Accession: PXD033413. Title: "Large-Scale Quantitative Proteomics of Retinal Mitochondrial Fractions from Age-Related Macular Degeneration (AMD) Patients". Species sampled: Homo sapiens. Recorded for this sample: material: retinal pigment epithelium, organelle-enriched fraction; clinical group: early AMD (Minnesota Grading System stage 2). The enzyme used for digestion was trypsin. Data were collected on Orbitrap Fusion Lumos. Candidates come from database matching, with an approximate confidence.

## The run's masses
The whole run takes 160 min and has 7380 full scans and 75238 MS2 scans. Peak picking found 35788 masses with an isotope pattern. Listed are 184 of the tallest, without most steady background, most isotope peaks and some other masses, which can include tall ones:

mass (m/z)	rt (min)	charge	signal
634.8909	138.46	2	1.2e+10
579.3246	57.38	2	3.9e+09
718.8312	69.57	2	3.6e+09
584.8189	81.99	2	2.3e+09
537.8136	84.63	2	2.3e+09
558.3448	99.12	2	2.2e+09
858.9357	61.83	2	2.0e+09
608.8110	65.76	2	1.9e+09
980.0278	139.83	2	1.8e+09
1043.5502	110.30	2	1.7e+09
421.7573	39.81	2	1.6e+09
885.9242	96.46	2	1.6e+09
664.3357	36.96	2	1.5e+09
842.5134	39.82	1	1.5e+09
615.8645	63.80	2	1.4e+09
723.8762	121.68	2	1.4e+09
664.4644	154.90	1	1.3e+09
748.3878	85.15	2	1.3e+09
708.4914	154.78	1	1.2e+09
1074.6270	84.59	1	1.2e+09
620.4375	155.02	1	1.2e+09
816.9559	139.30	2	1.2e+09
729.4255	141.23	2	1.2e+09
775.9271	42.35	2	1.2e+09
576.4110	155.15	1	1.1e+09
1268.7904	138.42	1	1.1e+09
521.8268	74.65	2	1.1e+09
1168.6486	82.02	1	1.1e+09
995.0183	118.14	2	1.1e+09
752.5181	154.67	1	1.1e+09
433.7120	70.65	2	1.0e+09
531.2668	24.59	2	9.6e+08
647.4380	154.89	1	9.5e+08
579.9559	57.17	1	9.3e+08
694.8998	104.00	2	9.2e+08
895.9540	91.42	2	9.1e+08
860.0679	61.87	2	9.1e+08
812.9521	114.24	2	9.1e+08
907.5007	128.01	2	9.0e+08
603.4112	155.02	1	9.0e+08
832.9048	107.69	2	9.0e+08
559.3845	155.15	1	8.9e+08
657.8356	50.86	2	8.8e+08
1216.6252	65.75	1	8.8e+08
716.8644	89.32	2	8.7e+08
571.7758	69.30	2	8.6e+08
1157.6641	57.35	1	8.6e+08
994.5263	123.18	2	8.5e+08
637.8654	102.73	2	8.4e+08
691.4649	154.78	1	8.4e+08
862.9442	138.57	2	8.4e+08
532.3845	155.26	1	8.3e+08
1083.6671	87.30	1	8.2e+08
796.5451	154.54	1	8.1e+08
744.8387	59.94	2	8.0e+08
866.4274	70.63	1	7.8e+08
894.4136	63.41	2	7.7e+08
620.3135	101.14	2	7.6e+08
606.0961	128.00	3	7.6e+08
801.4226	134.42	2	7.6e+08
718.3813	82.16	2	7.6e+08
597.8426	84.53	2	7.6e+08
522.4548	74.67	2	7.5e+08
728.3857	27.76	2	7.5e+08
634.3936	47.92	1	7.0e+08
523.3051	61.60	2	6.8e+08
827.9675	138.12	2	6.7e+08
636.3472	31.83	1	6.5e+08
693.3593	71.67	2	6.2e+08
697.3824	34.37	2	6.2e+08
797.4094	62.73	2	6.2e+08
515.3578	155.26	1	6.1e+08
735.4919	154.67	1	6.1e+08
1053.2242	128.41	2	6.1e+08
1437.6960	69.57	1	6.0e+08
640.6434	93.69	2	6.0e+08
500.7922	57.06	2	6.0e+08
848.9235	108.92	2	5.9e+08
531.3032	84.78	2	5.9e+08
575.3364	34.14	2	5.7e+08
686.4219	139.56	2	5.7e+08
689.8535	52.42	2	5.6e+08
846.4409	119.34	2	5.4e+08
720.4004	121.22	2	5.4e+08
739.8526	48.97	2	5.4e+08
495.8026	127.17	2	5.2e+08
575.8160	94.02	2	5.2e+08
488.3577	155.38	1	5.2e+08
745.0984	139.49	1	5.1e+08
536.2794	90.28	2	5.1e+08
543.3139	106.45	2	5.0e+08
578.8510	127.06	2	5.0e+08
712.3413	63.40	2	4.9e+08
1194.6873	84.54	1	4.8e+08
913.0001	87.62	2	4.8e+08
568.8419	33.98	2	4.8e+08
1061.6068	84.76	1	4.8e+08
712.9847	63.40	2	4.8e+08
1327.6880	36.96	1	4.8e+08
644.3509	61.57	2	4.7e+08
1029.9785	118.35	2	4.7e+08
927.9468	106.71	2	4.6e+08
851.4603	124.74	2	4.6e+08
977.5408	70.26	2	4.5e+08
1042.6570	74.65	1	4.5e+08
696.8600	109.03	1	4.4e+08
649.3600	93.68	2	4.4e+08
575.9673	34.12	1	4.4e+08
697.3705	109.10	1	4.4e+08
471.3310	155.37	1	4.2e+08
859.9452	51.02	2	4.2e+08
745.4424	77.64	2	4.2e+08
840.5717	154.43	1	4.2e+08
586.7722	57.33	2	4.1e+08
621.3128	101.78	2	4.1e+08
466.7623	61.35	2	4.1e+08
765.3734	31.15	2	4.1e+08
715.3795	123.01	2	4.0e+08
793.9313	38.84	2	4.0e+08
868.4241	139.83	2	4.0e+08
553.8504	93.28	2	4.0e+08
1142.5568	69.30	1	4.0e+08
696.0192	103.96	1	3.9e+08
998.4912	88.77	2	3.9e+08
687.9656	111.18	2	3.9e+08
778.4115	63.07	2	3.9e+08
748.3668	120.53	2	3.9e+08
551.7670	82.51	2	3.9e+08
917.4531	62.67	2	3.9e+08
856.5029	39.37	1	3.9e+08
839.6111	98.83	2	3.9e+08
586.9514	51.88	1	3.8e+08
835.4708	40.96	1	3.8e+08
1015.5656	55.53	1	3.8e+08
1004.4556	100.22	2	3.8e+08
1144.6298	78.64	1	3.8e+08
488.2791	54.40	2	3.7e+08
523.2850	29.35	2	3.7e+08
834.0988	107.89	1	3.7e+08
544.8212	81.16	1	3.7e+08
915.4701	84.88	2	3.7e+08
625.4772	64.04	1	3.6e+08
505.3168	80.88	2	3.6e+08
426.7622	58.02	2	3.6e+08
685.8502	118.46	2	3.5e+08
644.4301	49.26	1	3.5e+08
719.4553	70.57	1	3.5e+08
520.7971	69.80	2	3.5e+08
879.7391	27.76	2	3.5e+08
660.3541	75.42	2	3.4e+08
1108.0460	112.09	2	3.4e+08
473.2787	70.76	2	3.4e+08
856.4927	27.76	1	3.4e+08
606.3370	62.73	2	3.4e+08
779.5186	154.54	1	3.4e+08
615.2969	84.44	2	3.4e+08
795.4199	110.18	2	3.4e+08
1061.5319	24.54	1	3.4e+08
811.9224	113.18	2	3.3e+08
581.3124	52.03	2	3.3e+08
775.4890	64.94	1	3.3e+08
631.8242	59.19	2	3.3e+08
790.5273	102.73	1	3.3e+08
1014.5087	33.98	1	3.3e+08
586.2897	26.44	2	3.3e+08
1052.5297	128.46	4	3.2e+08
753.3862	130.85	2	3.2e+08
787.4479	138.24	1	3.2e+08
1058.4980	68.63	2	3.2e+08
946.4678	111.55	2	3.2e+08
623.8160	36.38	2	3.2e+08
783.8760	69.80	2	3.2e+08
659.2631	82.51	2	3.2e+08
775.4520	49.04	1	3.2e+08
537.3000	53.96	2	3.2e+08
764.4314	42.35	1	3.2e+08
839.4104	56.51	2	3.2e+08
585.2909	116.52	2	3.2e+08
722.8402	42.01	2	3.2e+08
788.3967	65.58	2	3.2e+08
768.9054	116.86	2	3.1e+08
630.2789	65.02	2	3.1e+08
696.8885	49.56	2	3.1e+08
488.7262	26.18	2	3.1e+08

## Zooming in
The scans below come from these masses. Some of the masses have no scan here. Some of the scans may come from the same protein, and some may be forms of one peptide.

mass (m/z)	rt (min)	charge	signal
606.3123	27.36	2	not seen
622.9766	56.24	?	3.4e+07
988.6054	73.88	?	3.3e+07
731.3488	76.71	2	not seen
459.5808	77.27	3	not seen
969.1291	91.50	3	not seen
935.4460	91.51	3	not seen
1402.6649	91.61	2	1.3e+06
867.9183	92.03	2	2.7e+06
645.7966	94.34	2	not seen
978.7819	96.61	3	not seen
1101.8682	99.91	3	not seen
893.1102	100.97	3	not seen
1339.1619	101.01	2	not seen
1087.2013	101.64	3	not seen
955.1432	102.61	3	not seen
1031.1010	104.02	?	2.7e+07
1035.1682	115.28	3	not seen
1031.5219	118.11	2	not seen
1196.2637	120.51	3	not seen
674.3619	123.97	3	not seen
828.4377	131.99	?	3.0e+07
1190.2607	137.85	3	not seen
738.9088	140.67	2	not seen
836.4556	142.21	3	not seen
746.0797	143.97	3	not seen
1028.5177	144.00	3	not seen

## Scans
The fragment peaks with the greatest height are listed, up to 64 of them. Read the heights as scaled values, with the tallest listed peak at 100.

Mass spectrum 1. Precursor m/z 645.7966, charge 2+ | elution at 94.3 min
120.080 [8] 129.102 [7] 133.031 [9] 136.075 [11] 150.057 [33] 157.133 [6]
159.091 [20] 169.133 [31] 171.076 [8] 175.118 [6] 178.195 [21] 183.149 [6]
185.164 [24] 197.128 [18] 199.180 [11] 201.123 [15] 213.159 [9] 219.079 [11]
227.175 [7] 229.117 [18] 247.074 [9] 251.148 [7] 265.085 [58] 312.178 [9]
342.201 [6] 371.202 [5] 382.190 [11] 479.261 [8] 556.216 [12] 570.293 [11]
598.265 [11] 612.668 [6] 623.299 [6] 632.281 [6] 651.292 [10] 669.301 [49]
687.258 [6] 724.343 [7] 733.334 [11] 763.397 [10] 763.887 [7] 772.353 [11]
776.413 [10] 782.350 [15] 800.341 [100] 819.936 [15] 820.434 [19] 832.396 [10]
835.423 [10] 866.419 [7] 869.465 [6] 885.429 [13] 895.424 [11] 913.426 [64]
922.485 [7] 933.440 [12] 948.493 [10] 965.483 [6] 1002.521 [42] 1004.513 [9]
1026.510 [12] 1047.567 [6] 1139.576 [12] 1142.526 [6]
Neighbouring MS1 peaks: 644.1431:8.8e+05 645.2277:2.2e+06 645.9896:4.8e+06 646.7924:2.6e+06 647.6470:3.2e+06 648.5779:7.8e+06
Matched peaks:
- b7, 800.341
- b8, 913.426
- y2, 265.085
- b6, 669.301
- y1, 150.057
- a8, 885.429
- b9, 1026.510
- b3, 382.190
- b5, 598.265
- b6-H2O, 651.292
- y2-H2O, 247.074
- int. IID, 342.201
Best candidate: IMHTDAMIIDM
Probability: 99%
Protein: Retinol-binding protein 3 (RBP3, P10745)

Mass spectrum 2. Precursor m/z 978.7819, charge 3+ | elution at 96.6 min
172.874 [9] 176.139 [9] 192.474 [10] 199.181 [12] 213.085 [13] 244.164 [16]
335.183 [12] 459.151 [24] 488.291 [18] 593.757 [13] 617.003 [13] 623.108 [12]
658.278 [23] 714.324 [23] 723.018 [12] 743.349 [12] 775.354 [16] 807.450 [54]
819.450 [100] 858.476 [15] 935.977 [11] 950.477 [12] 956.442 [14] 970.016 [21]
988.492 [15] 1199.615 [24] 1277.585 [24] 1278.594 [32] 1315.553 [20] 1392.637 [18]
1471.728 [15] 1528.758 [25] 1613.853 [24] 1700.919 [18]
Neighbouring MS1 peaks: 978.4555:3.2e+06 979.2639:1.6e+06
Matched peaks:
- y7, 819.450
- y11 13C, 1278.594
- int. DPDM, 459.151
- y11, 1277.585
- b7, 714.324
- b12++, 658.278
- b12, 1315.553
- y4, 488.291
- y12, 1392.637
- y2, 244.164
- b9, 956.442
- b11++, 593.757
Best candidate: VGHM[Oxidation]SSVELDDELLDPDMDPPHPFPK via the M+1 peak
Probability: 85%
Protein: H(+)/Cl(-) exchange transporter 7 (CLCN7, P51798)

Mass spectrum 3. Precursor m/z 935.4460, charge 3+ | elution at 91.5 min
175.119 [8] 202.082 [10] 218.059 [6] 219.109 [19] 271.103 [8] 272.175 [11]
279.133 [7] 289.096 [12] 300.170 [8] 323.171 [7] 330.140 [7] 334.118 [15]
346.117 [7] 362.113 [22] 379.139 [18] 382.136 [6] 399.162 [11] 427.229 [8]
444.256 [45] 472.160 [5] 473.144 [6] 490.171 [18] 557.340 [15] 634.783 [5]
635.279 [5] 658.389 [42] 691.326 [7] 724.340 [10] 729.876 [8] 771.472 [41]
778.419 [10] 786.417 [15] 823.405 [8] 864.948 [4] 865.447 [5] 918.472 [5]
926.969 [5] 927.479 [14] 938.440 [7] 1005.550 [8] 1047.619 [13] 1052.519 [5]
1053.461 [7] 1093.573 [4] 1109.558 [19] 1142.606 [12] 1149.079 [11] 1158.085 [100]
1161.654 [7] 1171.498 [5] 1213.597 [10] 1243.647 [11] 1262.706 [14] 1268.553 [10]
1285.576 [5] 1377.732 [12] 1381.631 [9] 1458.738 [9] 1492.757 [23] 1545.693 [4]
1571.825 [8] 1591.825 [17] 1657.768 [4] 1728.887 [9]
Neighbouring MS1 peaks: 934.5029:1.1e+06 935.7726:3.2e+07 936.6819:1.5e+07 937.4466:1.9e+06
Matched peaks:
- y20++, 1158.085
- y4, 444.256
- y6, 658.389
- y7, 771.472
- y13, 1492.757
- b4, 362.113
- y19++, 1109.558
- b5, 490.171
- y14, 1591.825
- a4, 334.118
- y5, 557.340
- y11, 1262.706
- y9, 1047.619
- int. C[Carbamidomethyl]Q, 289.096
- y12, 1377.732
- y20-H2O++, 1149.079
- y21-NH3++, 1213.597
- b3, 202.082
- int. PPQTYH, 724.340
- y15, 1728.887
- y4-NH3, 427.229
- y1, 175.119
- y10, 1161.654
- int. QPP, 323.171
- int. GC[Carbamidomethyl]Q, 346.117
- int. GC[Carbamidomethyl], 218.059
- b5-NH3, 473.144
- y15++ 13C, 865.447
- b5-H2O, 472.160
- y18-NH3++, 1052.519
- y15++, 864.948
Best candidate: SGGC[Carbamidomethyl]QPPQTYHVDDTNLYLTIPTAR
Probability: 99%
Protein: Retinol-binding protein 3 (RBP3, P10745)

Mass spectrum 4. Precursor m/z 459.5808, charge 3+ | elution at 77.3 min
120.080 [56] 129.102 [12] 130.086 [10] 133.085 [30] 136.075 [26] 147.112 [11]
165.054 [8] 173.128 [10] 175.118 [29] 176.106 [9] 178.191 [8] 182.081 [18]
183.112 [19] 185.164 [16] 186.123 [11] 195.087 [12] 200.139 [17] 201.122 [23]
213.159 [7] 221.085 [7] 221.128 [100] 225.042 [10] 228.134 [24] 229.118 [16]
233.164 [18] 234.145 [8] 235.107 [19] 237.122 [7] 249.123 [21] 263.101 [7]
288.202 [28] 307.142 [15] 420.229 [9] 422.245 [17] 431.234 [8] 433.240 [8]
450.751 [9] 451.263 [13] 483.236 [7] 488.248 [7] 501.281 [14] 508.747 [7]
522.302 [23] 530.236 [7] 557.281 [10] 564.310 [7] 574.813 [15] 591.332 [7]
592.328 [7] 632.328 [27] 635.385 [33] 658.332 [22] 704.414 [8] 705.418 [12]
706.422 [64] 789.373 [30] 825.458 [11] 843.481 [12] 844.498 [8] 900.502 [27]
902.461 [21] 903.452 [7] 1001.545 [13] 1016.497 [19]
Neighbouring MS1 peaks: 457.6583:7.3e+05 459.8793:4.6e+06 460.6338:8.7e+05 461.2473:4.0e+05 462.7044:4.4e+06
Matched peaks:
- y6, 706.422
- F immonium, 120.080
- y5, 635.385
- y1, 175.118
- y8, 900.502
- y11++, 632.328
- Y immonium, 136.075
- a2, 201.122
- y4, 522.302
- y7++, 422.245
- b2, 229.118
- y10++, 574.813
- y9++, 501.281
- y9, 1001.545
- y3, 451.263
- y7, 843.481
- y8++, 450.751
Best candidate: IDFTGHALALYR
Probability: 99%
Protein: Rab GDP dissociation inhibitor beta (GDI2, P50395) (or a close relative)

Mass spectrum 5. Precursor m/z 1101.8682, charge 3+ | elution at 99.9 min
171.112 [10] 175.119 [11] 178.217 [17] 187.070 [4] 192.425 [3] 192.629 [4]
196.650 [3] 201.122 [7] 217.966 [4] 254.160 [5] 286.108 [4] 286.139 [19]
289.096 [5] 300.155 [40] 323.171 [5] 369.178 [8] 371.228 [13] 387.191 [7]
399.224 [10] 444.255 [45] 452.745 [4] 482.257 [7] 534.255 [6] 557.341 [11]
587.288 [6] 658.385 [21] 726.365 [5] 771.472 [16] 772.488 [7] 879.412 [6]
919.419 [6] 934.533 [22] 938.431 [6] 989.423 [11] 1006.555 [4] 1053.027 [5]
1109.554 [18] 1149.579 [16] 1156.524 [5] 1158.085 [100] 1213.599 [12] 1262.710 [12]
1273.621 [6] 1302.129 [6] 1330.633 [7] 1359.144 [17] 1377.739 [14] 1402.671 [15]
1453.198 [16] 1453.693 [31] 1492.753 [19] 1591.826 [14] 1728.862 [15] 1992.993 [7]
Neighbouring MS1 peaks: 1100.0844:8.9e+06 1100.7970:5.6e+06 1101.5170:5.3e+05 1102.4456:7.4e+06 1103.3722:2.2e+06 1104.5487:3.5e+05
Compared with scan 3, the neutral mass is about 499.27 Da heavier. The peaks in common include scan 3's y7, y11, y12, y13, y14, y15, y19++ and y20++. Moved by the same mass: scan 3's b5 to 989.423 (b10 here).
Matched peaks:
- y20++, 1158.085
- y4, 444.255
- b3, 300.155
- y26++ 13C, 1453.693
- y8, 934.533
- y6, 658.385
- y13, 1492.753
- int. GEV, 286.139
- y19++, 1109.554
- y24++, 1359.144
- y20-NH3++, 1149.579
- y26++, 1453.198
- y7, 771.472
- y15, 1728.862
- y25++, 1402.671
- y12, 1377.739
- y14, 1591.826
- a4, 371.228
- y11, 1262.710
- y21-NH3++, 1213.599
- b10, 989.423
- y5, 557.341
- y1, 175.119
- b2, 171.112
- b4, 399.224
- y23++, 1330.633
- b5-H2O, 482.257
- y17, 1992.993
- int. VT, 201.122
- y22++, 1302.129
- int. QPP, 323.171
- int. C[Carbamidomethyl]Q, 289.096
- int. GE, 187.070
Best candidate: IGEVTSGGC[Carbamidomethyl]QPPQTYHVDDTNLYLTIPTAR
Probability: 99%
Protein: Retinol-binding protein 3 (RBP3, P10745)

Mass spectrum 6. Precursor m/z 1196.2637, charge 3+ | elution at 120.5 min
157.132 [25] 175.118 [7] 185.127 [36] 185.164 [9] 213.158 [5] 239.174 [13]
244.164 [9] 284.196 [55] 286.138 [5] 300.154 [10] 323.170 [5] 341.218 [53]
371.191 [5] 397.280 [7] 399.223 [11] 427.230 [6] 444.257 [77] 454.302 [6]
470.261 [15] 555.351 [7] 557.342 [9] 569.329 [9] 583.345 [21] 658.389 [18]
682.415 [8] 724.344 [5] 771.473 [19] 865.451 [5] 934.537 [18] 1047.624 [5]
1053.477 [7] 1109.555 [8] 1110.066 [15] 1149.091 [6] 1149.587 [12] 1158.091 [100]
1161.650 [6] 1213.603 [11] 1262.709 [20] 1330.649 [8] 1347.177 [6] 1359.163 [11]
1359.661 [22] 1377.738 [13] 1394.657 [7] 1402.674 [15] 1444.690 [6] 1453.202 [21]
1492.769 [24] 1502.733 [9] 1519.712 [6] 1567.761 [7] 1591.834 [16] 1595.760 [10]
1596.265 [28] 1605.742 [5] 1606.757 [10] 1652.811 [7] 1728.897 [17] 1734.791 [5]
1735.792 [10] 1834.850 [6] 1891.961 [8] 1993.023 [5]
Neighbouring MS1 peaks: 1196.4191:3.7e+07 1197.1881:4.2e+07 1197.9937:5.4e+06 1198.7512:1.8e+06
Relative to scan 5, this peptide measures about 283.19 Da heavier. The peaks in common include scan 5's y15, y17, y19++, y20++, y23++, y24++, y25++ and y26++. Shifted by that mass: scan 5's b2 to 454.302 (b5 here), b3 to 583.345 (b6 here), b4 to 682.415 (b7 here).
Matched peaks:
- y20++, 1158.091
- y4, 444.257
- b3, 284.196
- b2, 185.127
- y29++ 13C, 1596.265
- a2, 157.132
- y13, 1492.769
- y24++ 13C, 1359.661
- y26++, 1453.202
- b6, 583.345
- y11, 1262.709
- y7, 771.473
- y6, 658.389
- y8, 934.537
- y15, 1728.897
- y14, 1591.834
- y19++ 13C, 1110.066
- y25++, 1402.674
- y12, 1377.738
- y20-NH3++, 1149.587
- y24++, 1359.163
- int. VIGE, 399.223
- y21-NH3++, 1213.603
- int. IGE, 300.154
- y29++, 1595.760
- y27++, 1502.733
- y5, 557.342
- int. LV-CO, 185.164
- b7, 682.415
- y19++, 1109.555
- y23++, 1330.649
- y16, 1891.961
- y1, 175.118
- b4, 397.280
- a6, 555.351
- b5, 454.302
- y4-NH3, 427.230
- y26-NH3++, 1444.690
- y10, 1161.650
- y20-H2O++, 1149.091
- y9, 1047.624
- int. LV, 213.158
- y17, 1993.023
- int. QPP, 323.170
- int. PPQTYH, 724.344
- int. GEV, 286.138
Best candidate: ALVIGEVTSGGC[Carbamidomethyl]QPPQTYHVDDTNLYLTIPTAR
Probability: 99%
Protein: Retinol-binding protein 3 (RBP3, P10745)

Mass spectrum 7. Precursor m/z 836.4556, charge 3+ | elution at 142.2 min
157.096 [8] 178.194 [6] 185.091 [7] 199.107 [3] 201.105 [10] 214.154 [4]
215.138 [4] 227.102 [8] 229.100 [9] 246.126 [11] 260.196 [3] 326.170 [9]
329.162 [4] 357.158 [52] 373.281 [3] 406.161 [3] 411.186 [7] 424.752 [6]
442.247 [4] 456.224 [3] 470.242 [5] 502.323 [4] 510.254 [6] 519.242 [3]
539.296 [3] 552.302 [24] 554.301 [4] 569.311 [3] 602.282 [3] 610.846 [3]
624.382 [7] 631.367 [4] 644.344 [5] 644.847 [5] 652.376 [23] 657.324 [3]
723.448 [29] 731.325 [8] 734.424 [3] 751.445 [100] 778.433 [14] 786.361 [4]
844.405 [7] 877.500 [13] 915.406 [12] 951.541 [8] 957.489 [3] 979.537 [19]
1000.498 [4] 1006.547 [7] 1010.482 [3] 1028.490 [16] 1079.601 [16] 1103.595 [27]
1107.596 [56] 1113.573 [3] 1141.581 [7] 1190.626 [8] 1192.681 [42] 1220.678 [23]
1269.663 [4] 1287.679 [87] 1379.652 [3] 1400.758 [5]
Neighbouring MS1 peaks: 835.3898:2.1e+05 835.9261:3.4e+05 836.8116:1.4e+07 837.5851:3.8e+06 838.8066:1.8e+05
Matched peaks:
- b7, 751.445
- y11, 1287.679
- b10, 1107.596
- int. PMQ, 357.158
- a11, 1192.681
- a7, 723.448
- y9, 1103.595
- y9++, 552.302
- b6, 652.376
- b11, 1220.678
- b9, 979.537
- a10, 1079.601
- y6, 778.433
- y7, 877.500
- int. PM-CO, 201.105
- int. PM, 229.100
- int. PEV, 326.170
- int. PE, 227.102
- a9, 951.541
- y10, 1190.626
- int. PS-CO, 157.096
- int. PEVFEE, 731.325
- int. PS, 185.091
- y8, 1006.547
- a6, 624.382
- int. PSPE, 411.186
- int. PSPEV, 510.254
- b8++, 424.752
- int. PMQI, 470.242
- y11++ 13C, 644.847
- y11++, 644.344
- y12, 1400.758
- y11-H2O, 1269.663
- y5, 631.367
- y4, 502.323
- b10++, 554.301
- int. PEVFE, 602.282
- int. VPMQ, 456.224
- int. PSPEVF, 657.324
- int. PE-CO, 199.107
- int. FEEL, 519.242
- b5, 539.296
- y2, 260.196
- int. FEE, 406.161
- b11++, 610.846
- y3, 373.281
- b7-NH3, 734.424
Best candidate: DRIPGIVPMQIPSPEVFEELIK
Probability: 99%
Protein: Retinol-binding protein 3 (RBP3, P10745)

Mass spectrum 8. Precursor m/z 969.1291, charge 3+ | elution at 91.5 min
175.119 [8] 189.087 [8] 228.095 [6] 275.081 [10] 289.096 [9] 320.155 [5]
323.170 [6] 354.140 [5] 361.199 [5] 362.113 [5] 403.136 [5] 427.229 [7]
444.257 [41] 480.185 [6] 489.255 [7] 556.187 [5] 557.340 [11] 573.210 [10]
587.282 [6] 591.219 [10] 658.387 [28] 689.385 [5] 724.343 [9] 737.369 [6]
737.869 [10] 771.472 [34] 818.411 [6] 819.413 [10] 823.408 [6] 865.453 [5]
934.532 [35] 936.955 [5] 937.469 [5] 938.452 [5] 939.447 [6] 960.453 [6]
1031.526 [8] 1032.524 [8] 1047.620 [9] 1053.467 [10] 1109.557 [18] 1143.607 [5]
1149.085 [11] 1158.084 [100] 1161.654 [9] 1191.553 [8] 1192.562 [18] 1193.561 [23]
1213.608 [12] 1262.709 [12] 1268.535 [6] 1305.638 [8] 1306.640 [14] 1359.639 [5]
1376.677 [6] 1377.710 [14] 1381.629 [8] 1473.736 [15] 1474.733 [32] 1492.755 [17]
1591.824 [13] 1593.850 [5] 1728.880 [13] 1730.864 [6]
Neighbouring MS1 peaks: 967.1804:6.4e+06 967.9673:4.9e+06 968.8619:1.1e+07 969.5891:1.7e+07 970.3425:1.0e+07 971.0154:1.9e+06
Against scan 3, the neutral mass is about 101.05 Da heavier. The peaks in common include that scan's y9, y10, y11, y13, y14, y15, y19++ and y20++. Shifted by that mass: that scan's b5 to 591.219 (b6 here).
Matched peaks:
- y20++, 1158.084
- y4, 444.257
- y8, 934.532
- y7, 771.472
- y13-H2O, 1474.733
- y6, 658.387
- y19++, 1109.557
- y13, 1492.755
- y14, 1591.824
- y15, 1728.880
- y21-NH3++, 1213.608
- y11, 1262.709
- y5, 557.340
- y20-H2O++, 1149.085
- b6, 591.219
- y13-H2O++, 737.869
- int. GGC[Carbamidomethyl], 275.081
- b6-H2O, 573.210
- y10, 1161.654
- y9, 1047.620
- int. PPQTYH, 724.343
- int. C[Carbamidomethyl]Q, 289.096
- y1, 175.119
- b2, 189.087
- y4-NH3, 427.229
- int. PPQTY, 587.282
- int. QPP, 323.170
- b3-H2O, 228.095
- y16-H2O++, 937.469
- int. GGC[Carbamidomethyl]Q, 403.136
- int. SGGC[Carbamidomethyl], 362.113
Best candidate: TSGGC[Carbamidomethyl]QPPQTYHVDDTNLYLTIPTAR
Probability: 99%
Protein: Retinol-binding protein 3 (RBP3, P10745)

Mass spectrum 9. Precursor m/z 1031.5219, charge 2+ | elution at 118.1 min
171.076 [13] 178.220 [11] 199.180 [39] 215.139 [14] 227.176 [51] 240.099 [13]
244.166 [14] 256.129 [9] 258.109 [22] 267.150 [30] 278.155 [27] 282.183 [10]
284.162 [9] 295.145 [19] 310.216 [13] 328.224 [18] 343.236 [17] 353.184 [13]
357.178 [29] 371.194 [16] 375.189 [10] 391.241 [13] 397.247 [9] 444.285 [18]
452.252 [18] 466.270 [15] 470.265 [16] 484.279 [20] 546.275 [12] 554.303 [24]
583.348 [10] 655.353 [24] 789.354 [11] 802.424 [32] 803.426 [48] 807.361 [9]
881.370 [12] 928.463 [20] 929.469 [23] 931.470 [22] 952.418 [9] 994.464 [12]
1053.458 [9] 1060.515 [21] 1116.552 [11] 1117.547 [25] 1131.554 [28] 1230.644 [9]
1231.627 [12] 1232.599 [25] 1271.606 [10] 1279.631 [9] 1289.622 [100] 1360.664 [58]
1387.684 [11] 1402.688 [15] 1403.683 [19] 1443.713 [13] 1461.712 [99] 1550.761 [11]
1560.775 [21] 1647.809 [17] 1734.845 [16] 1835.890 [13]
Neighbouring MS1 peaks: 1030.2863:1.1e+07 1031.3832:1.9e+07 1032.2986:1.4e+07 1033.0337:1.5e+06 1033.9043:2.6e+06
Matched peaks:
- y11, 1289.622
- y13, 1461.712
- y12, 1360.664
- b2, 227.176
- a2, 199.180
- y6, 802.424
- y9, 1131.554
- y2, 278.155
- y10, 1232.599
- y5, 655.353
- y4, 554.303
- y7, 931.470
- y14, 1560.775
- y8, 1060.515
- b5-H2O, 484.279
- b3, 328.224
- y15, 1647.809
- y16, 1734.845
- int. LT, 215.139
- y13-H2O, 1443.713
- y3, 391.241
- b3-H2O, 310.216
- y17, 1835.890
- b6-H2O, 583.348
- int. TSSV, 375.189
- y11-H2O, 1271.606
- b4-H2O, 397.247
Best candidate: ILTSSVTAGTAEEFTYIMK
Probability: 99%
Protein: Retinol-binding protein 3 (RBP3, P10745)

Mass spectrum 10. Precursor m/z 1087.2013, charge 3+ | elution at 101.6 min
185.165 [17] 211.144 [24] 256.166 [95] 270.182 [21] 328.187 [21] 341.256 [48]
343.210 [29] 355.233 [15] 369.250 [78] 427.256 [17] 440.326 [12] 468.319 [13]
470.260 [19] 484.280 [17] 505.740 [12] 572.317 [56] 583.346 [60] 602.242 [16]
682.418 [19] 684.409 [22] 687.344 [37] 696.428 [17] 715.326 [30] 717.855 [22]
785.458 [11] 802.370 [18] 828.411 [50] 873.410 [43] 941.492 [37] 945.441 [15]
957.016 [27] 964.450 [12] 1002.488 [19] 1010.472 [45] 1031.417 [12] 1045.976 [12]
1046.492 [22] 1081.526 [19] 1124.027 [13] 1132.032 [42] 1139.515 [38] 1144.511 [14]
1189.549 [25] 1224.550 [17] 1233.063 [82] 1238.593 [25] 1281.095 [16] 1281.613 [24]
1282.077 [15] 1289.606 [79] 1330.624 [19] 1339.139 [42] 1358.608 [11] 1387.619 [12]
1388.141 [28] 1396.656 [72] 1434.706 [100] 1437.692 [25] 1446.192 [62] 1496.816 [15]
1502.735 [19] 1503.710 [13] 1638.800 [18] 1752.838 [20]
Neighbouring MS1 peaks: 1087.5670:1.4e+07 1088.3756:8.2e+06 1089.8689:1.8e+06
Matched peaks:
- y13, 1434.706
- b3, 256.166
- y23++, 1233.063
- y24++, 1289.606
- b4, 369.250
- y26++, 1396.656
- y27++, 1446.192
- b6, 583.346
- y5, 572.317
- a4, 341.256
- y9, 1010.472
- y8, 873.410
- y25++, 1339.139
- y21++, 1132.032
- y10, 1139.515
- y6, 687.344
- y3, 343.210
- y26-NH3++, 1388.141
- y27-NH3++, 1437.692
- y22++, 1189.549
- y11, 1238.593
- y13++, 717.855
- int. IVD, 328.187
- int. GVI, 270.182
- y16, 1752.838
- y25-NH3++, 1330.624
- y28++, 1502.735
- precursor-NH3+++, 1081.526
- b7, 682.418
- y15, 1638.800
- y7, 802.370
- y23-NH3++, 1224.550
- int. VIVD, 427.256
- y24-NH3++, 1281.095
- y17++, 945.441
- b5, 468.319
- y9++, 505.740
- y19++, 1045.976
- a5, 440.326
Best candidate: VGVIVDVLSDTASNHNGFPVVEHADDTQPAR
Probability: 99%
Protein: H(+)/Cl(-) exchange transporter 7 (CLCN7, P51798)

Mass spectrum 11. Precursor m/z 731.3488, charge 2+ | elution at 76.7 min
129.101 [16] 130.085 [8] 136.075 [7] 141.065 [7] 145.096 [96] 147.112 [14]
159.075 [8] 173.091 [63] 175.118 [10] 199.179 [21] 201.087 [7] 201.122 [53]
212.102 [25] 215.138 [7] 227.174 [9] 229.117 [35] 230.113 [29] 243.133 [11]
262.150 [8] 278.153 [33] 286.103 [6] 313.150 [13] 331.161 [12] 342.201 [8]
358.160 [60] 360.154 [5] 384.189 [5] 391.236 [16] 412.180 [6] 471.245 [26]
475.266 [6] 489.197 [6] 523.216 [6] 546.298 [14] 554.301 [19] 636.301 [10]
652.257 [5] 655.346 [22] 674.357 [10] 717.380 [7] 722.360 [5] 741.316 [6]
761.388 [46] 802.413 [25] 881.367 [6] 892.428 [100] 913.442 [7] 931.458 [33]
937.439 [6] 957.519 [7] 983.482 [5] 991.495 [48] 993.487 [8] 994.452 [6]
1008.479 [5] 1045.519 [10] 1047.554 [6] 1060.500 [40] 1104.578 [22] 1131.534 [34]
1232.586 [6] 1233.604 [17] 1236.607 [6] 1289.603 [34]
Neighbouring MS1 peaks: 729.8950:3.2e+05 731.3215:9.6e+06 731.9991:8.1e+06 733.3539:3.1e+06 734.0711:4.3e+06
Compared with scan 9, this peptide measures about 600.35 Da lighter. Recurring here: that scan's y4, y5, y6, y7, y8, y9, y10 and y11.
Matched peaks:
- a2, 145.096
- b2, 173.091
- y8, 1060.500
- y9, 1131.534
- y11, 1289.603
- y7, 931.458
- y2, 278.153
- b3, 230.113
- y6, 802.413
- b3-H2O, 212.102
- y5, 655.346
- y4, 554.301
- y1-H2O, 129.101
- y3, 391.236
- y1, 147.112
- b4-H2O, 313.150
- b4, 331.161
- y11-H2O++, 636.301
- int. GT, 159.075
- y1-NH3, 130.085
- Y immonium, 136.075
- y7-H2O, 913.442
- int. GT-H2O, 141.065
- int. AE, 201.087
- y10, 1232.586
- b5-H2O, 384.189
Best candidate: TAGTAEEFTYIMK
Probability: 99%
Protein: Retinol-binding protein 3 (RBP3, P10745)

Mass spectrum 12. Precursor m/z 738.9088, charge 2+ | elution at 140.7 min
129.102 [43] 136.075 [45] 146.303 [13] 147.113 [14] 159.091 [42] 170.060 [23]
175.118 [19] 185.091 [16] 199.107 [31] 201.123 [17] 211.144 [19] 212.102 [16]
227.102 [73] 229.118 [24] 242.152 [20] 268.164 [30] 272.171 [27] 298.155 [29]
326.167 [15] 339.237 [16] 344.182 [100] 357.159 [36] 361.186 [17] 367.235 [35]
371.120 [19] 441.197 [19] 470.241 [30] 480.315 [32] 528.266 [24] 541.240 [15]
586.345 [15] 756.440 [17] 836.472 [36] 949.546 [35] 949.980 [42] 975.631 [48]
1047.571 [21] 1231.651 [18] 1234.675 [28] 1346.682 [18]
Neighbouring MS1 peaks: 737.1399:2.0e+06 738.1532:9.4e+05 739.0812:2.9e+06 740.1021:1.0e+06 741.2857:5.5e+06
Matched peaks:
- y3, 344.182
- int. PMQ, 357.159
- b8, 836.472
- int. PGIV, 367.235
- b9, 949.546
- b5, 480.315
- b3, 268.164
- int. PMQI, 470.241
- y5, 528.266
- y2-H2O, 229.118
- b2, 211.144
- y13-NH3, 1346.682
- y3-H2O, 326.167
Best candidate: IPGIVPMQIPSPEV
Probability: 90%
Protein: Retinol-binding protein 3 (RBP3, P10745)

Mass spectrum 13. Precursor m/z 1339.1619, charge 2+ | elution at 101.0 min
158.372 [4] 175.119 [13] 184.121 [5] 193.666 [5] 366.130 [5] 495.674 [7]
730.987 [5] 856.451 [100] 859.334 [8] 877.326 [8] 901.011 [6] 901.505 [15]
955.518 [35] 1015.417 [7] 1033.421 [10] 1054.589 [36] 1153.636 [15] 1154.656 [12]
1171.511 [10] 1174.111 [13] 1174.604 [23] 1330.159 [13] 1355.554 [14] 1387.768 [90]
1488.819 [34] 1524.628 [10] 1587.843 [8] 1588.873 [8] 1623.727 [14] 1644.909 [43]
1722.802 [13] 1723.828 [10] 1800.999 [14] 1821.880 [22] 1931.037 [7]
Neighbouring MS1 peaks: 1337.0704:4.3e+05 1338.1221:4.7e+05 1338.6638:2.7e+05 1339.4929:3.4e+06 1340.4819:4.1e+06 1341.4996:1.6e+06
Matched peaks:
- y8, 856.451
- y13, 1387.768
- y16, 1644.909
- y10, 1054.589
- y9, 955.518
- y14, 1488.819
- y23++ 13C, 1174.604
- b19, 1821.880
- y18, 1800.999
- b17, 1623.727
- y1, 175.119
- y23++, 1174.111
- b18, 1722.802
- precursor-H2O++, 1330.159
- b13-H2O, 1171.511
- b11, 1033.421
- b9, 877.326
- b9-H2O, 859.334
- b11-H2O, 1015.417
- y18++, 901.011
Best candidate: GASDGSSWEGVGVTPHVVVPAEEALAR
Probability: 90%
Protein: Retinol-binding protein 3 (RBP3, P10745)

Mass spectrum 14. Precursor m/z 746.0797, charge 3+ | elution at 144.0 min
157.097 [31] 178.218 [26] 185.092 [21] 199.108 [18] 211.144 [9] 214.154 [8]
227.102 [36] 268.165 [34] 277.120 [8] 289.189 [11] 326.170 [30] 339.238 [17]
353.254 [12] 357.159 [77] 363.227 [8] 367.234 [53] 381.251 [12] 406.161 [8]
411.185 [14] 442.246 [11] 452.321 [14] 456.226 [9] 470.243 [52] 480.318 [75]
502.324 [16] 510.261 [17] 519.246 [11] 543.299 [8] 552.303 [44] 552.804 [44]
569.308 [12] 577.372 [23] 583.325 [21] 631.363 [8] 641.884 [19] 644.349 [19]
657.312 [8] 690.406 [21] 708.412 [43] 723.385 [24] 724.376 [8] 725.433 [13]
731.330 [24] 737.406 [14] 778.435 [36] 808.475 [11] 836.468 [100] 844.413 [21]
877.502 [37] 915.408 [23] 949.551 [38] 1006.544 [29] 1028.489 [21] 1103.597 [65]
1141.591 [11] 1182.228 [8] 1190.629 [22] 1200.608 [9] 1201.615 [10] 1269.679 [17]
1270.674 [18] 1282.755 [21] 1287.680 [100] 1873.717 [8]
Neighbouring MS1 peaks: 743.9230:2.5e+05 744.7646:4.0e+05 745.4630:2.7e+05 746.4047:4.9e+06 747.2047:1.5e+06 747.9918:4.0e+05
Against scan 7, this peptide measures about 271.13 Da lighter. Recurring here: that scan's y6, y7, y8, y9, y9++, y10, y11 and y11++. Moved by the same mass: that scan's b5 to 268.165 (b3 here), b6 to 381.251 (b4 here), b7 to 480.318 (b5 here), b9 to 708.412 (b7 here), b10 to 836.468 (b8 here).
Matched peaks:
- b8, 836.468
- y11, 1287.680
- int. PMQ, 357.159
- b5, 480.318
- y9, 1103.597
- int. PGIV, 367.234
- int. PMQI, 470.243
- y9++ 13C, 552.804
- y9++, 552.303
- b7, 708.412
- b9, 949.551
- y7, 877.502
- int. PE, 227.102
- y6, 778.435
- b3, 268.165
- int. PS-CO, 157.097
- int. PEV, 326.170
- y8, 1006.544
- b6, 577.372
- y10, 1190.629
- b7-H2O, 690.406
- int. PS, 185.092
- y11++, 644.349
- y11-H2O 13C, 1270.674
- int. PE-CO, 199.108
- y11-H2O, 1269.679
- y4, 502.324
- int. PSPE, 411.185
- a5, 452.321
- a4, 353.254
- b4, 381.251
- int. FEEL, 519.246
- a8, 808.475
- b2, 211.144
- int. VPMQ, 456.226
- y9-H2O++, 543.299
- int. FE, 277.120
- y5, 631.363
- int. FEE, 406.161
Best candidate: IPGIVPMQIPSPEVFEELIK
Probability: 98%
Protein: Retinol-binding protein 3 (RBP3, P10745)

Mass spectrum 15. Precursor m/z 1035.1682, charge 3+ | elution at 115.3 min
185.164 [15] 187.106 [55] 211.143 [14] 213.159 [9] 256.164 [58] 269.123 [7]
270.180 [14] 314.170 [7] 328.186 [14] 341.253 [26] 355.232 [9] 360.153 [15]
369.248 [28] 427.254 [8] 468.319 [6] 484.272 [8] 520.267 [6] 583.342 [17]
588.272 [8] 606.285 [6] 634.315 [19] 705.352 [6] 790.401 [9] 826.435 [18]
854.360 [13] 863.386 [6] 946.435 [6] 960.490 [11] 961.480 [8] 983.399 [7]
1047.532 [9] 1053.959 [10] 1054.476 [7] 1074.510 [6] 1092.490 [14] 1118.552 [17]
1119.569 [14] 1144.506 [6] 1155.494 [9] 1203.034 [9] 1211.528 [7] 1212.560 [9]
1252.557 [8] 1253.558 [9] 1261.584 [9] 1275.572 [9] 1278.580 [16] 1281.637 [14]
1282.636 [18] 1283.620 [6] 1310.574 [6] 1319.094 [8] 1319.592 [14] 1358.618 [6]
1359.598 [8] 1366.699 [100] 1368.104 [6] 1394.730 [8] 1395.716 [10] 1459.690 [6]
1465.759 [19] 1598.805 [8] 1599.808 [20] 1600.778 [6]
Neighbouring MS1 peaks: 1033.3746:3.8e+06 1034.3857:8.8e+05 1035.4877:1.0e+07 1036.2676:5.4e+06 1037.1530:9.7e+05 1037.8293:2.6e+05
Relative to scan 10, the neutral mass is about 156.10 Da lighter. The peaks in common include that scan's b3, b4, b5 and b6. Shifted by that mass, divided by the ion's charge: scan 10's y3 to 187.106 (y2 here), y9 to 854.360 (y8 here), y10 to 983.399 (y9 here), y13 to 1278.580 (y12 here), y21++ to 1053.959 (y20++ here).
Matched peaks:
- b3, 256.164
- y2, 187.106
- b4, 369.248
- a4, 341.253
- b6, 583.342
- y12, 1278.580
- int. GVI, 270.180
- int. IVD, 328.186
- y8, 854.360
- y20++, 1053.959
- y12-NH3, 1261.584
- y23-NH3++, 1203.034
- y26-NH3++, 1359.598
- int. VIVD, 427.254
- y24-NH3++, 1252.557
- y23++, 1211.528
- int. VDV, 314.170
- y9, 983.399
- b5, 468.319
- y26++, 1368.104
Best candidate: VGVIVDVLSDTASNHNGFPVVEHADDTQPA
Probability: 90%
Protein: H(+)/Cl(-) exchange transporter 7 (CLCN7, P51798)

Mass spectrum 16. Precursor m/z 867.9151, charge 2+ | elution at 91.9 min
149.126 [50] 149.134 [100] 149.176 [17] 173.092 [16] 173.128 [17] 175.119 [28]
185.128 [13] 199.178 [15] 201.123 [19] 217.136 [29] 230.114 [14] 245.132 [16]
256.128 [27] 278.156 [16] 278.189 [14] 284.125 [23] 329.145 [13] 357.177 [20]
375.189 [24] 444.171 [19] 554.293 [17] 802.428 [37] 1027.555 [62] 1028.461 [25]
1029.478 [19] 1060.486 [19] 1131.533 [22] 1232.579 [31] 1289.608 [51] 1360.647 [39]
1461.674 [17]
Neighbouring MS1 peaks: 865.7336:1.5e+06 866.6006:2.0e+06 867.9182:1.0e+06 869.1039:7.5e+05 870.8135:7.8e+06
Relative to scan 11, this peptide measures about 273.13 Da heavier. Recurring here: that scan's y2, y4, y6, y8, y9, y10 and y11.
Matched peaks:
- y11, 1289.608
- y12, 1360.647
- y6, 802.428
- y10, 1232.579
- b3-H2O, 256.128
- b4, 375.189
- y9, 1131.533
- b4-H2O, 357.177
- y8, 1060.486
- y13, 1461.674
- y4, 554.293
- y2, 278.156
- int. TAG, 230.114
Best candidate: SSVTAGTAEEFTYIMK
Probability: 99%
Protein: Retinol-binding protein 3 (RBP3, P10745)

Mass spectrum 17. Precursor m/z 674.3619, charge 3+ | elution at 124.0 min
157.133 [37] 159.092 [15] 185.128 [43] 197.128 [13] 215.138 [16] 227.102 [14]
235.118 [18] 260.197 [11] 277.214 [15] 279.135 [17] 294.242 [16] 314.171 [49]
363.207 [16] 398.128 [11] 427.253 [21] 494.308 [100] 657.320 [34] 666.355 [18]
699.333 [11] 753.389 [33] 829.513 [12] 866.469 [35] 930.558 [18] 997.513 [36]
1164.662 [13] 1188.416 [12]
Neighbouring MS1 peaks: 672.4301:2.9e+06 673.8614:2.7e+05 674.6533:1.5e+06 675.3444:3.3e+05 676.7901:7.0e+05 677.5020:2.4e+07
Matched peaks:
- y4, 494.308
- b3, 314.171
- b2, 185.128
- a2, 157.133
- y9, 997.513
- y8, 866.469
- y7, 753.389
- b4, 427.253
- int. PH, 235.118
- y6, 666.355
- y2, 260.197
Best candidate: LAEILGADLQMLSGDPHLK
Probability: 99%
Protein: Retinol-binding protein 3 (RBP3, P10745)

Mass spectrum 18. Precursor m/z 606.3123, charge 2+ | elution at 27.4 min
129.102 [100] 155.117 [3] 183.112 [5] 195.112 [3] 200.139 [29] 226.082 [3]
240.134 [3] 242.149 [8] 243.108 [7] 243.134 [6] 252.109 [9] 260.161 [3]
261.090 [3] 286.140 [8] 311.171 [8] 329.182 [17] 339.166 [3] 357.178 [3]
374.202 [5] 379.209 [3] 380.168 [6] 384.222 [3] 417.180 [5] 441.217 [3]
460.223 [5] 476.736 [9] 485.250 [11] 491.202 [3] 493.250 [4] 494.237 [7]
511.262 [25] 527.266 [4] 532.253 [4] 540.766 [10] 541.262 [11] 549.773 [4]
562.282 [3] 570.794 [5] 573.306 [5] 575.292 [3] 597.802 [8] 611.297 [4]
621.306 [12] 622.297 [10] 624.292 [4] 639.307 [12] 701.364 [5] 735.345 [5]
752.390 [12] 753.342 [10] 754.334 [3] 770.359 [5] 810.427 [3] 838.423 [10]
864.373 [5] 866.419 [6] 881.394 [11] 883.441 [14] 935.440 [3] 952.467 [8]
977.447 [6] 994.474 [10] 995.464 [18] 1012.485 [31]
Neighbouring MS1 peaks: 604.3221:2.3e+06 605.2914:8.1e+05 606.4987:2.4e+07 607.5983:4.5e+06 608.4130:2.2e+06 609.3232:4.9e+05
Matched peaks:
- y8, 1012.485
- b2, 200.139
- y4, 511.262
- y8-NH3, 995.464
- b3, 329.182
- y7, 883.441
- b9++, 540.766
- b7, 838.423
- y5-NH3, 622.297
- y8-H2O, 994.474
- int. HN, 252.109
- b8++, 476.736
- b3-H2O, 311.171
- precursor-NH3++, 597.802
- b8, 952.467
- y2-H2O, 242.149
- y4-NH3, 494.237
- int. NQ, 243.108
- int. QHN, 380.168
- y7-NH3, 866.419
- y2-NH3, 243.134
- b2-NH3, 183.112
- b4, 460.223
- y9++, 570.794
- y3, 374.202
- b5, 573.306
- b6, 701.364
- y4-H2O, 493.250
- b9-NH3++, 532.253
- y2, 260.161
- y9-NH3++, 562.282
- y3-NH3, 357.178
- b8-NH3, 935.440
- a7, 810.427
- int. EM, 261.090
- int. LQH, 379.209
Best candidate: AKEMLQHNQL
Probability: 99%
Protein: Retinol-binding protein 3 (RBP3, P10745)

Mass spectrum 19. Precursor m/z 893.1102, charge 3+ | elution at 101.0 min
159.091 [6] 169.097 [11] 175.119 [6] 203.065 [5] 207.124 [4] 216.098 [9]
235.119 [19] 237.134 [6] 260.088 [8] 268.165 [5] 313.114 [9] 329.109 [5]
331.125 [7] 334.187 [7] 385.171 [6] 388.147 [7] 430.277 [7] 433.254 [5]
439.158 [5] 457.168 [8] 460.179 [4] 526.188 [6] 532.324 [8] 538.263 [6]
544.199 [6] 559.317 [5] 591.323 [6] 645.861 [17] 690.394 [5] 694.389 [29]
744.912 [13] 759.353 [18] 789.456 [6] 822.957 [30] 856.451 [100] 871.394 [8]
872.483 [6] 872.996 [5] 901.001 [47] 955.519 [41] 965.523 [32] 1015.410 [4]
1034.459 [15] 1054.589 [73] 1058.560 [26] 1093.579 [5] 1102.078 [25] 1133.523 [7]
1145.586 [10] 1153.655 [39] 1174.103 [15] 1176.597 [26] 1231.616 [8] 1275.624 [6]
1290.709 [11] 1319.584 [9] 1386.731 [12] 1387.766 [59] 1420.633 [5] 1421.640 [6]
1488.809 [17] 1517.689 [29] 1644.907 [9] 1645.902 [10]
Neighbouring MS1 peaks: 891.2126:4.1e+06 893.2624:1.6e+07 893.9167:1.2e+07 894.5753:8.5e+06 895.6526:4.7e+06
Same neutral mass as scan 13, in a different charge state and at about the same time. Shared peaks include that scan's y8, y9, y10, y13, y14, y16, y18++ and y23++.
Matched peaks:
- y8, 856.451
- y10, 1054.589
- y13, 1387.766
- y18++, 901.001
- y9, 955.519
- y11, 1153.655
- y19++, 965.523
- y16++, 822.957
- y13++, 694.389
- y20++, 1058.560
- y21++, 1102.078
- int. PH, 235.119
- y12++, 645.861
- y14, 1488.809
- y23++, 1174.103
- y14++, 744.912
- y12, 1290.709
- int. PA, 169.097
- y16 13C, 1645.902
- y22++, 1145.586
- b4-H2O, 313.114
- b3, 216.098
- y16, 1644.907
- int. SDG, 260.088
- int. PHVVV, 532.324
- b6-H2O, 457.168
- y24++, 1231.616
- int. PHV, 334.187
- b5, 388.147
- b4, 331.125
- y4, 430.277
- b7-H2O, 544.199
- y1, 175.119
- y17++, 872.483
- W immonium, 159.091
- int. HV, 237.134
- int. VPA, 268.165
- int. SD, 203.065
- y5, 559.317
- int. PHVV, 433.254
- int. PH-CO, 207.124
- int. SWEG, 460.179
- b11-H2O, 1015.410
Best candidate: GASDGSSWEGVGVTPHVVVPAEEALAR
Probability: 99%
Protein: Retinol-binding protein 3 (RBP3, P10745)

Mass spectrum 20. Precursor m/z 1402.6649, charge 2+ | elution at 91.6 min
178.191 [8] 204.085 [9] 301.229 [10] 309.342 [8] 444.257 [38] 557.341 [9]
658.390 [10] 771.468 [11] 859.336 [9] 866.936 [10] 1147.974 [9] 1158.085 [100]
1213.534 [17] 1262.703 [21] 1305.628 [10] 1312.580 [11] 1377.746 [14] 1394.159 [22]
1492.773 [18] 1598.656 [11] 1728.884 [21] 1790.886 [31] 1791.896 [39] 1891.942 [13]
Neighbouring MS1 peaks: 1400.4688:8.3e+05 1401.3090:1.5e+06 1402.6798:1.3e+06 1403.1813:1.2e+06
Same neutral mass as scan 3, in a different charge state and at about the same time. Shared peaks include that scan's y5, y6, y7, y11, y12, y13, y15 and y20++.
Matched peaks:
- y20++, 1158.085
- y4, 444.257
- precursor-NH3++, 1394.159
- y15, 1728.884
- y11, 1262.703
- y13, 1492.773
- y12, 1377.746
- y16, 1891.942
- b12, 1312.580
- y7, 771.468
- y6, 658.390
- y5, 557.341
Best candidate: SGGC[Carbamidomethyl]QPPQTYHVDDTNLYLTIPTAR
Probability: 90%
Protein: Retinol-binding protein 3 (RBP3, P10745)

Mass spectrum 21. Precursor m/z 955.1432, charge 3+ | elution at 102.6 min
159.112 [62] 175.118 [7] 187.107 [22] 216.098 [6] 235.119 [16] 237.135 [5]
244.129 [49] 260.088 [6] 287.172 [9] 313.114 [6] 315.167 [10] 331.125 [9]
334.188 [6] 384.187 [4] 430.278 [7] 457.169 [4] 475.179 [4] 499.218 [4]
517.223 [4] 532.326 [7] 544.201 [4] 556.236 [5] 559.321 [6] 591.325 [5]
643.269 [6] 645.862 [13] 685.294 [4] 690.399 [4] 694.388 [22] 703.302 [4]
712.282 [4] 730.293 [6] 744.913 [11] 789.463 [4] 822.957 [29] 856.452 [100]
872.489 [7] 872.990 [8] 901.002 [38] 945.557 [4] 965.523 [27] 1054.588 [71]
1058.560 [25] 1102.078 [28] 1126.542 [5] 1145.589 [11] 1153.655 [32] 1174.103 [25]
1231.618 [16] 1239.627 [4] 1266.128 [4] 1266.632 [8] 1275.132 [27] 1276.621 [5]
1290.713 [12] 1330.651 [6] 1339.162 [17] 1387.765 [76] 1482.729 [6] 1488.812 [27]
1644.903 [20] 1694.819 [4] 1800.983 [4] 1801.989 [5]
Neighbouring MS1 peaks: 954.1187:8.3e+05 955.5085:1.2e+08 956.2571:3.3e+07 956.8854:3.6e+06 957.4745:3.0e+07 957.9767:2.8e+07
Compared with scan 13, this peptide measures about 186.10 Da heavier. Shared peaks include that scan's y8, y10, y13, y14, y16, y18, y18++ and y23++.
Matched peaks:
- y8, 856.452
- y13, 1387.765
- y10, 1054.588
- a2, 159.112
- b3, 244.129
- y18++, 901.002
- y11, 1153.655
- y16++, 822.957
- y21++, 1102.078
- y25++, 1275.132
- y14, 1488.812
- y19++, 965.523
- y23++, 1174.103
- y20++, 1058.560
- y13++, 694.388
- b2, 187.107
- y16, 1644.903
- y27++, 1339.162
- y24++, 1231.618
- int. PH, 235.119
- y12++, 645.862
- y12, 1290.713
- y22++, 1145.589
- y14++, 744.913
- b4, 315.167
- a4, 287.172
- int. GASD, 331.125
- y17++ 13C, 872.990
- y25-H2O++ 13C, 1266.632
- y17++, 872.489
- y4, 430.278
- y1, 175.118
- int. PHVVV, 532.326
- y5, 559.321
- int. GAS, 216.098
- y27-NH3++, 1330.651
- b8-H2O, 643.269
- int. PHV, 334.188
- int. SDG, 260.088
- b9-H2O, 730.293
- y18 13C, 1801.989
- b7-H2O, 556.236
- int. HV, 237.135
- b6-H2O, 499.218
- y25-H2O++, 1266.128
- b5-H2O, 384.187
- b6, 517.223
- y18, 1800.983
Best candidate: SVGASDGSSWEGVGVTPHVVVPAEEALAR
Probability: 99%
Protein: Retinol-binding protein 3 (RBP3, P10745)

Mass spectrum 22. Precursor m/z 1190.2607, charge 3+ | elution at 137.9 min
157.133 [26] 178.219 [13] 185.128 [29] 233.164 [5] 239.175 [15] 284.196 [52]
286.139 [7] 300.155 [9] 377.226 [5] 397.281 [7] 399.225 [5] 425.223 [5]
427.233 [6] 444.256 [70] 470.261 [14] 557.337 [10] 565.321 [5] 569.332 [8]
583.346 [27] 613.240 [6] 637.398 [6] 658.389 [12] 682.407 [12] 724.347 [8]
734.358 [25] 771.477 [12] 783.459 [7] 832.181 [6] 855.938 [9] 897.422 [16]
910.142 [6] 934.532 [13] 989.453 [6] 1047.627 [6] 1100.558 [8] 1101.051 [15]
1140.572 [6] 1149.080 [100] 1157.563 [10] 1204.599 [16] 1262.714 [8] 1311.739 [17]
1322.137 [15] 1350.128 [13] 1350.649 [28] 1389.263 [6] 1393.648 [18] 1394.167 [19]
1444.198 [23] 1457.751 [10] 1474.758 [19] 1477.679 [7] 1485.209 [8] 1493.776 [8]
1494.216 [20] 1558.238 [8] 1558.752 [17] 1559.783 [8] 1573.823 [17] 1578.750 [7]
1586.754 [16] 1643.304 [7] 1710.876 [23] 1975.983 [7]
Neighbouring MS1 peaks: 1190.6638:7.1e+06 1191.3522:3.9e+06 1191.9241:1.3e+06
Matched peaks:
- y20++, 1149.080
- y4, 444.256
- b3, 284.196
- b2, 185.128
- b6, 583.346
- a2, 157.133
- y26++, 1444.198
- y15, 1710.876
- y13, 1474.758
- y25++, 1393.648
- y28++ 13C, 1558.752
- y14, 1573.823
- y29++, 1586.754
- y21-NH3++, 1204.599
- y19++ 13C, 1101.051
- y24++, 1350.128
- y8, 934.532
- y6, 658.389
- b7, 682.407
- y7, 771.477
- y5, 557.337
- y13-NH3, 1457.751
- int. IGE, 300.155
- y15++, 855.938
- y11, 1262.714
- y28++, 1558.238
- y19++, 1100.558
- y27-NH3++, 1485.209
- b4, 397.281
- int. GEV, 286.139
- y30++, 1643.304
- b8, 783.459
- y20-NH3++, 1140.572
- y9, 1047.627
- y4-NH3, 427.233
- int. VIGE, 399.225
Best candidate: ALVIGEVTSGGC[Carbamidomethyl]QPPQTYHVD[Dehydrated]DTNLYLTIPTAR
Probability: 50%
Next best: ALVIGEVTSGGC[Carbamidomethyl]QPPQTYHVDD[Dehydrated]TNLYLTIPTAR (40%)
The doubt is over which residue is modified.
Protein: Retinol-binding protein 3 (RBP3, P10745)

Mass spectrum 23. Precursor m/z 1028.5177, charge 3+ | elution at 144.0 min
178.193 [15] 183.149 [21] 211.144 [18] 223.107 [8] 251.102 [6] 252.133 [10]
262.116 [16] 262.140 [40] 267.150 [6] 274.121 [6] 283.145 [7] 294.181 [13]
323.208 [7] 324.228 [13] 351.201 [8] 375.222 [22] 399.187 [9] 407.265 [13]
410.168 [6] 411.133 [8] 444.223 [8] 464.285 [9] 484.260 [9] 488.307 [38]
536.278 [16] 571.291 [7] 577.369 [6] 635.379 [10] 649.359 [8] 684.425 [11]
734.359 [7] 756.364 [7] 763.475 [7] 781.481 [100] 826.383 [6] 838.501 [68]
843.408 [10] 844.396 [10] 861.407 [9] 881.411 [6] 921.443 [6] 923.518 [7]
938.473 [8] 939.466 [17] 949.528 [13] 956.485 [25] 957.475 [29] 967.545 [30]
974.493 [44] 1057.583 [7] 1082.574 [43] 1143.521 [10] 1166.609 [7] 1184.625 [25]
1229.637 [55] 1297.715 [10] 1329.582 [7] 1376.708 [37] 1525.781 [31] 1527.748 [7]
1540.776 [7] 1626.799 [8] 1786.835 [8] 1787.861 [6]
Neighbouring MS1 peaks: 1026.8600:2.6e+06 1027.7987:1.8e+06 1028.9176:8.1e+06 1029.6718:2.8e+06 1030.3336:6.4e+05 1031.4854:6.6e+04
Matched peaks:
- y7, 781.481
- y8, 838.501
- y11, 1229.637
- b10, 974.493
- y10, 1082.574
- y2, 262.140
- y4, 488.307
- y12, 1376.708
- y9, 967.545
- b10-NH3, 957.475
- b10-H2O, 956.485
- b12, 1184.625
- y3, 375.222
- int. IP-CO, 183.149
- int. IP, 211.144
- b2, 262.116
- y9-H2O, 949.528
- int. PPV, 294.181
- int. IPI, 324.228
- int. PPVL, 407.265
- y6, 684.425
- b13, 1297.715
- b9-H2O, 843.408
- int. PPVLLD, 635.379
- int. GPP, 252.133
- b9, 861.407
- int. PILC[Carbamidomethyl], 484.260
- y15, 1786.835
- y14, 1626.799
- int. SY-CO, 223.107
- int. GPPV, 351.201
- int. C[Carbamidomethyl]SY, 411.133
- b15-NH3, 1527.748
- y7-H2O, 763.475
- b8-H2O, 756.364
- int. PILC[Carbamidomethyl]S, 571.291
- b12-H2O, 1166.609
- int. LC[Carbamidomethyl], 274.121
- int. FFD, 410.168
- int. SY, 251.102
Best candidate: FNIGGPTSSIPILC[Carbamidomethyl]SYFFDEGPPVLLDK
Probability: 99%
Protein: Retinol-binding protein 3 (RBP3, P10745)

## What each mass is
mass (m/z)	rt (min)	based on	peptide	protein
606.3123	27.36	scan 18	AKEMLQHNQL	RBP3
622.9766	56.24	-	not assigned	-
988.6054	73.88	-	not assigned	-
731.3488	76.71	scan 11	TAGTAEEFTYIMK	RBP3
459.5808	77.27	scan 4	IDFTGHALALYR	GDI2 (or a close relative)
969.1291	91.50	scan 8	TSGGC[Carbamidomethyl]QPPQTYHVDDTNLYLTIPTAR	RBP3
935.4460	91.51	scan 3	SGGC[Carbamidomethyl]QPPQTYHVDDTNLYLTIPTAR	RBP3
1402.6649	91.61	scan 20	SGGC[Carbamidomethyl]QPPQTYHVDDTNLYLTIPTAR	RBP3
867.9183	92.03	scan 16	SSVTAGTAEEFTYIMK	RBP3
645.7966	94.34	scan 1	IMHTDAMIIDM	RBP3
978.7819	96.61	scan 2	VGHM[Oxidation]SSVELDDELLDPDMDPPHPFPK via the M+1 peak	CLCN7
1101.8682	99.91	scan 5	IGEVTSGGC[Carbamidomethyl]QPPQTYHVDDTNLYLTIPTAR	RBP3
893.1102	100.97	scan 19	GASDGSSWEGVGVTPHVVVPAEEALAR	RBP3
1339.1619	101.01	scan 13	GASDGSSWEGVGVTPHVVVPAEEALAR	RBP3
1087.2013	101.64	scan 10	VGVIVDVLSDTASNHNGFPVVEHADDTQPAR	CLCN7
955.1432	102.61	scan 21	SVGASDGSSWEGVGVTPHVVVPAEEALAR	RBP3
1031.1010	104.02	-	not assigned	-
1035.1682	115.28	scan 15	VGVIVDVLSDTASNHNGFPVVEHADDTQPA	CLCN7
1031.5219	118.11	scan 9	ILTSSVTAGTAEEFTYIMK	RBP3
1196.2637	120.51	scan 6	ALVIGEVTSGGC[Carbamidomethyl]QPPQTYHVDDTNLYLTIPTAR	RBP3
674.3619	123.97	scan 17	LAEILGADLQMLSGDPHLK	RBP3
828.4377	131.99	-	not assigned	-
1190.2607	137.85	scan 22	ALVIGEVTSGGC[Carbamidomethyl]QPPQTYHVD[Dehydrated]DTNLYLTIPTAR (site uncertain)	RBP3
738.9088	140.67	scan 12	IPGIVPMQIPSPEV	RBP3
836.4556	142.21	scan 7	DRIPGIVPMQIPSPEVFEELIK	RBP3
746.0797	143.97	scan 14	IPGIVPMQIPSPEVFEELIK	RBP3
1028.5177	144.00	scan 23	FNIGGPTSSIPILC[Carbamidomethyl]SYFFDEGPPVLLDK	RBP3

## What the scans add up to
- Scans 1, 3, 5, 6, 7, 8, 9, 11, 12, 13, 14, 16, 17, 18, 19, 20, 21, 22 and 23: 16 peptides of Retinol-binding protein 3 (RBP3, P10745). These scans cover residues 981-999, 1009-1030, 1071-1081, 1083-1110, 1141-1159 and 1164-1235 of its 1247 residues.
- Scans 2, 10 and 15: 3 peptides of H(+)/Cl(-) exchange transporter 7 (CLCN7, P51798). These scans cover residues 56-81 and 644-674 of its 805 residues.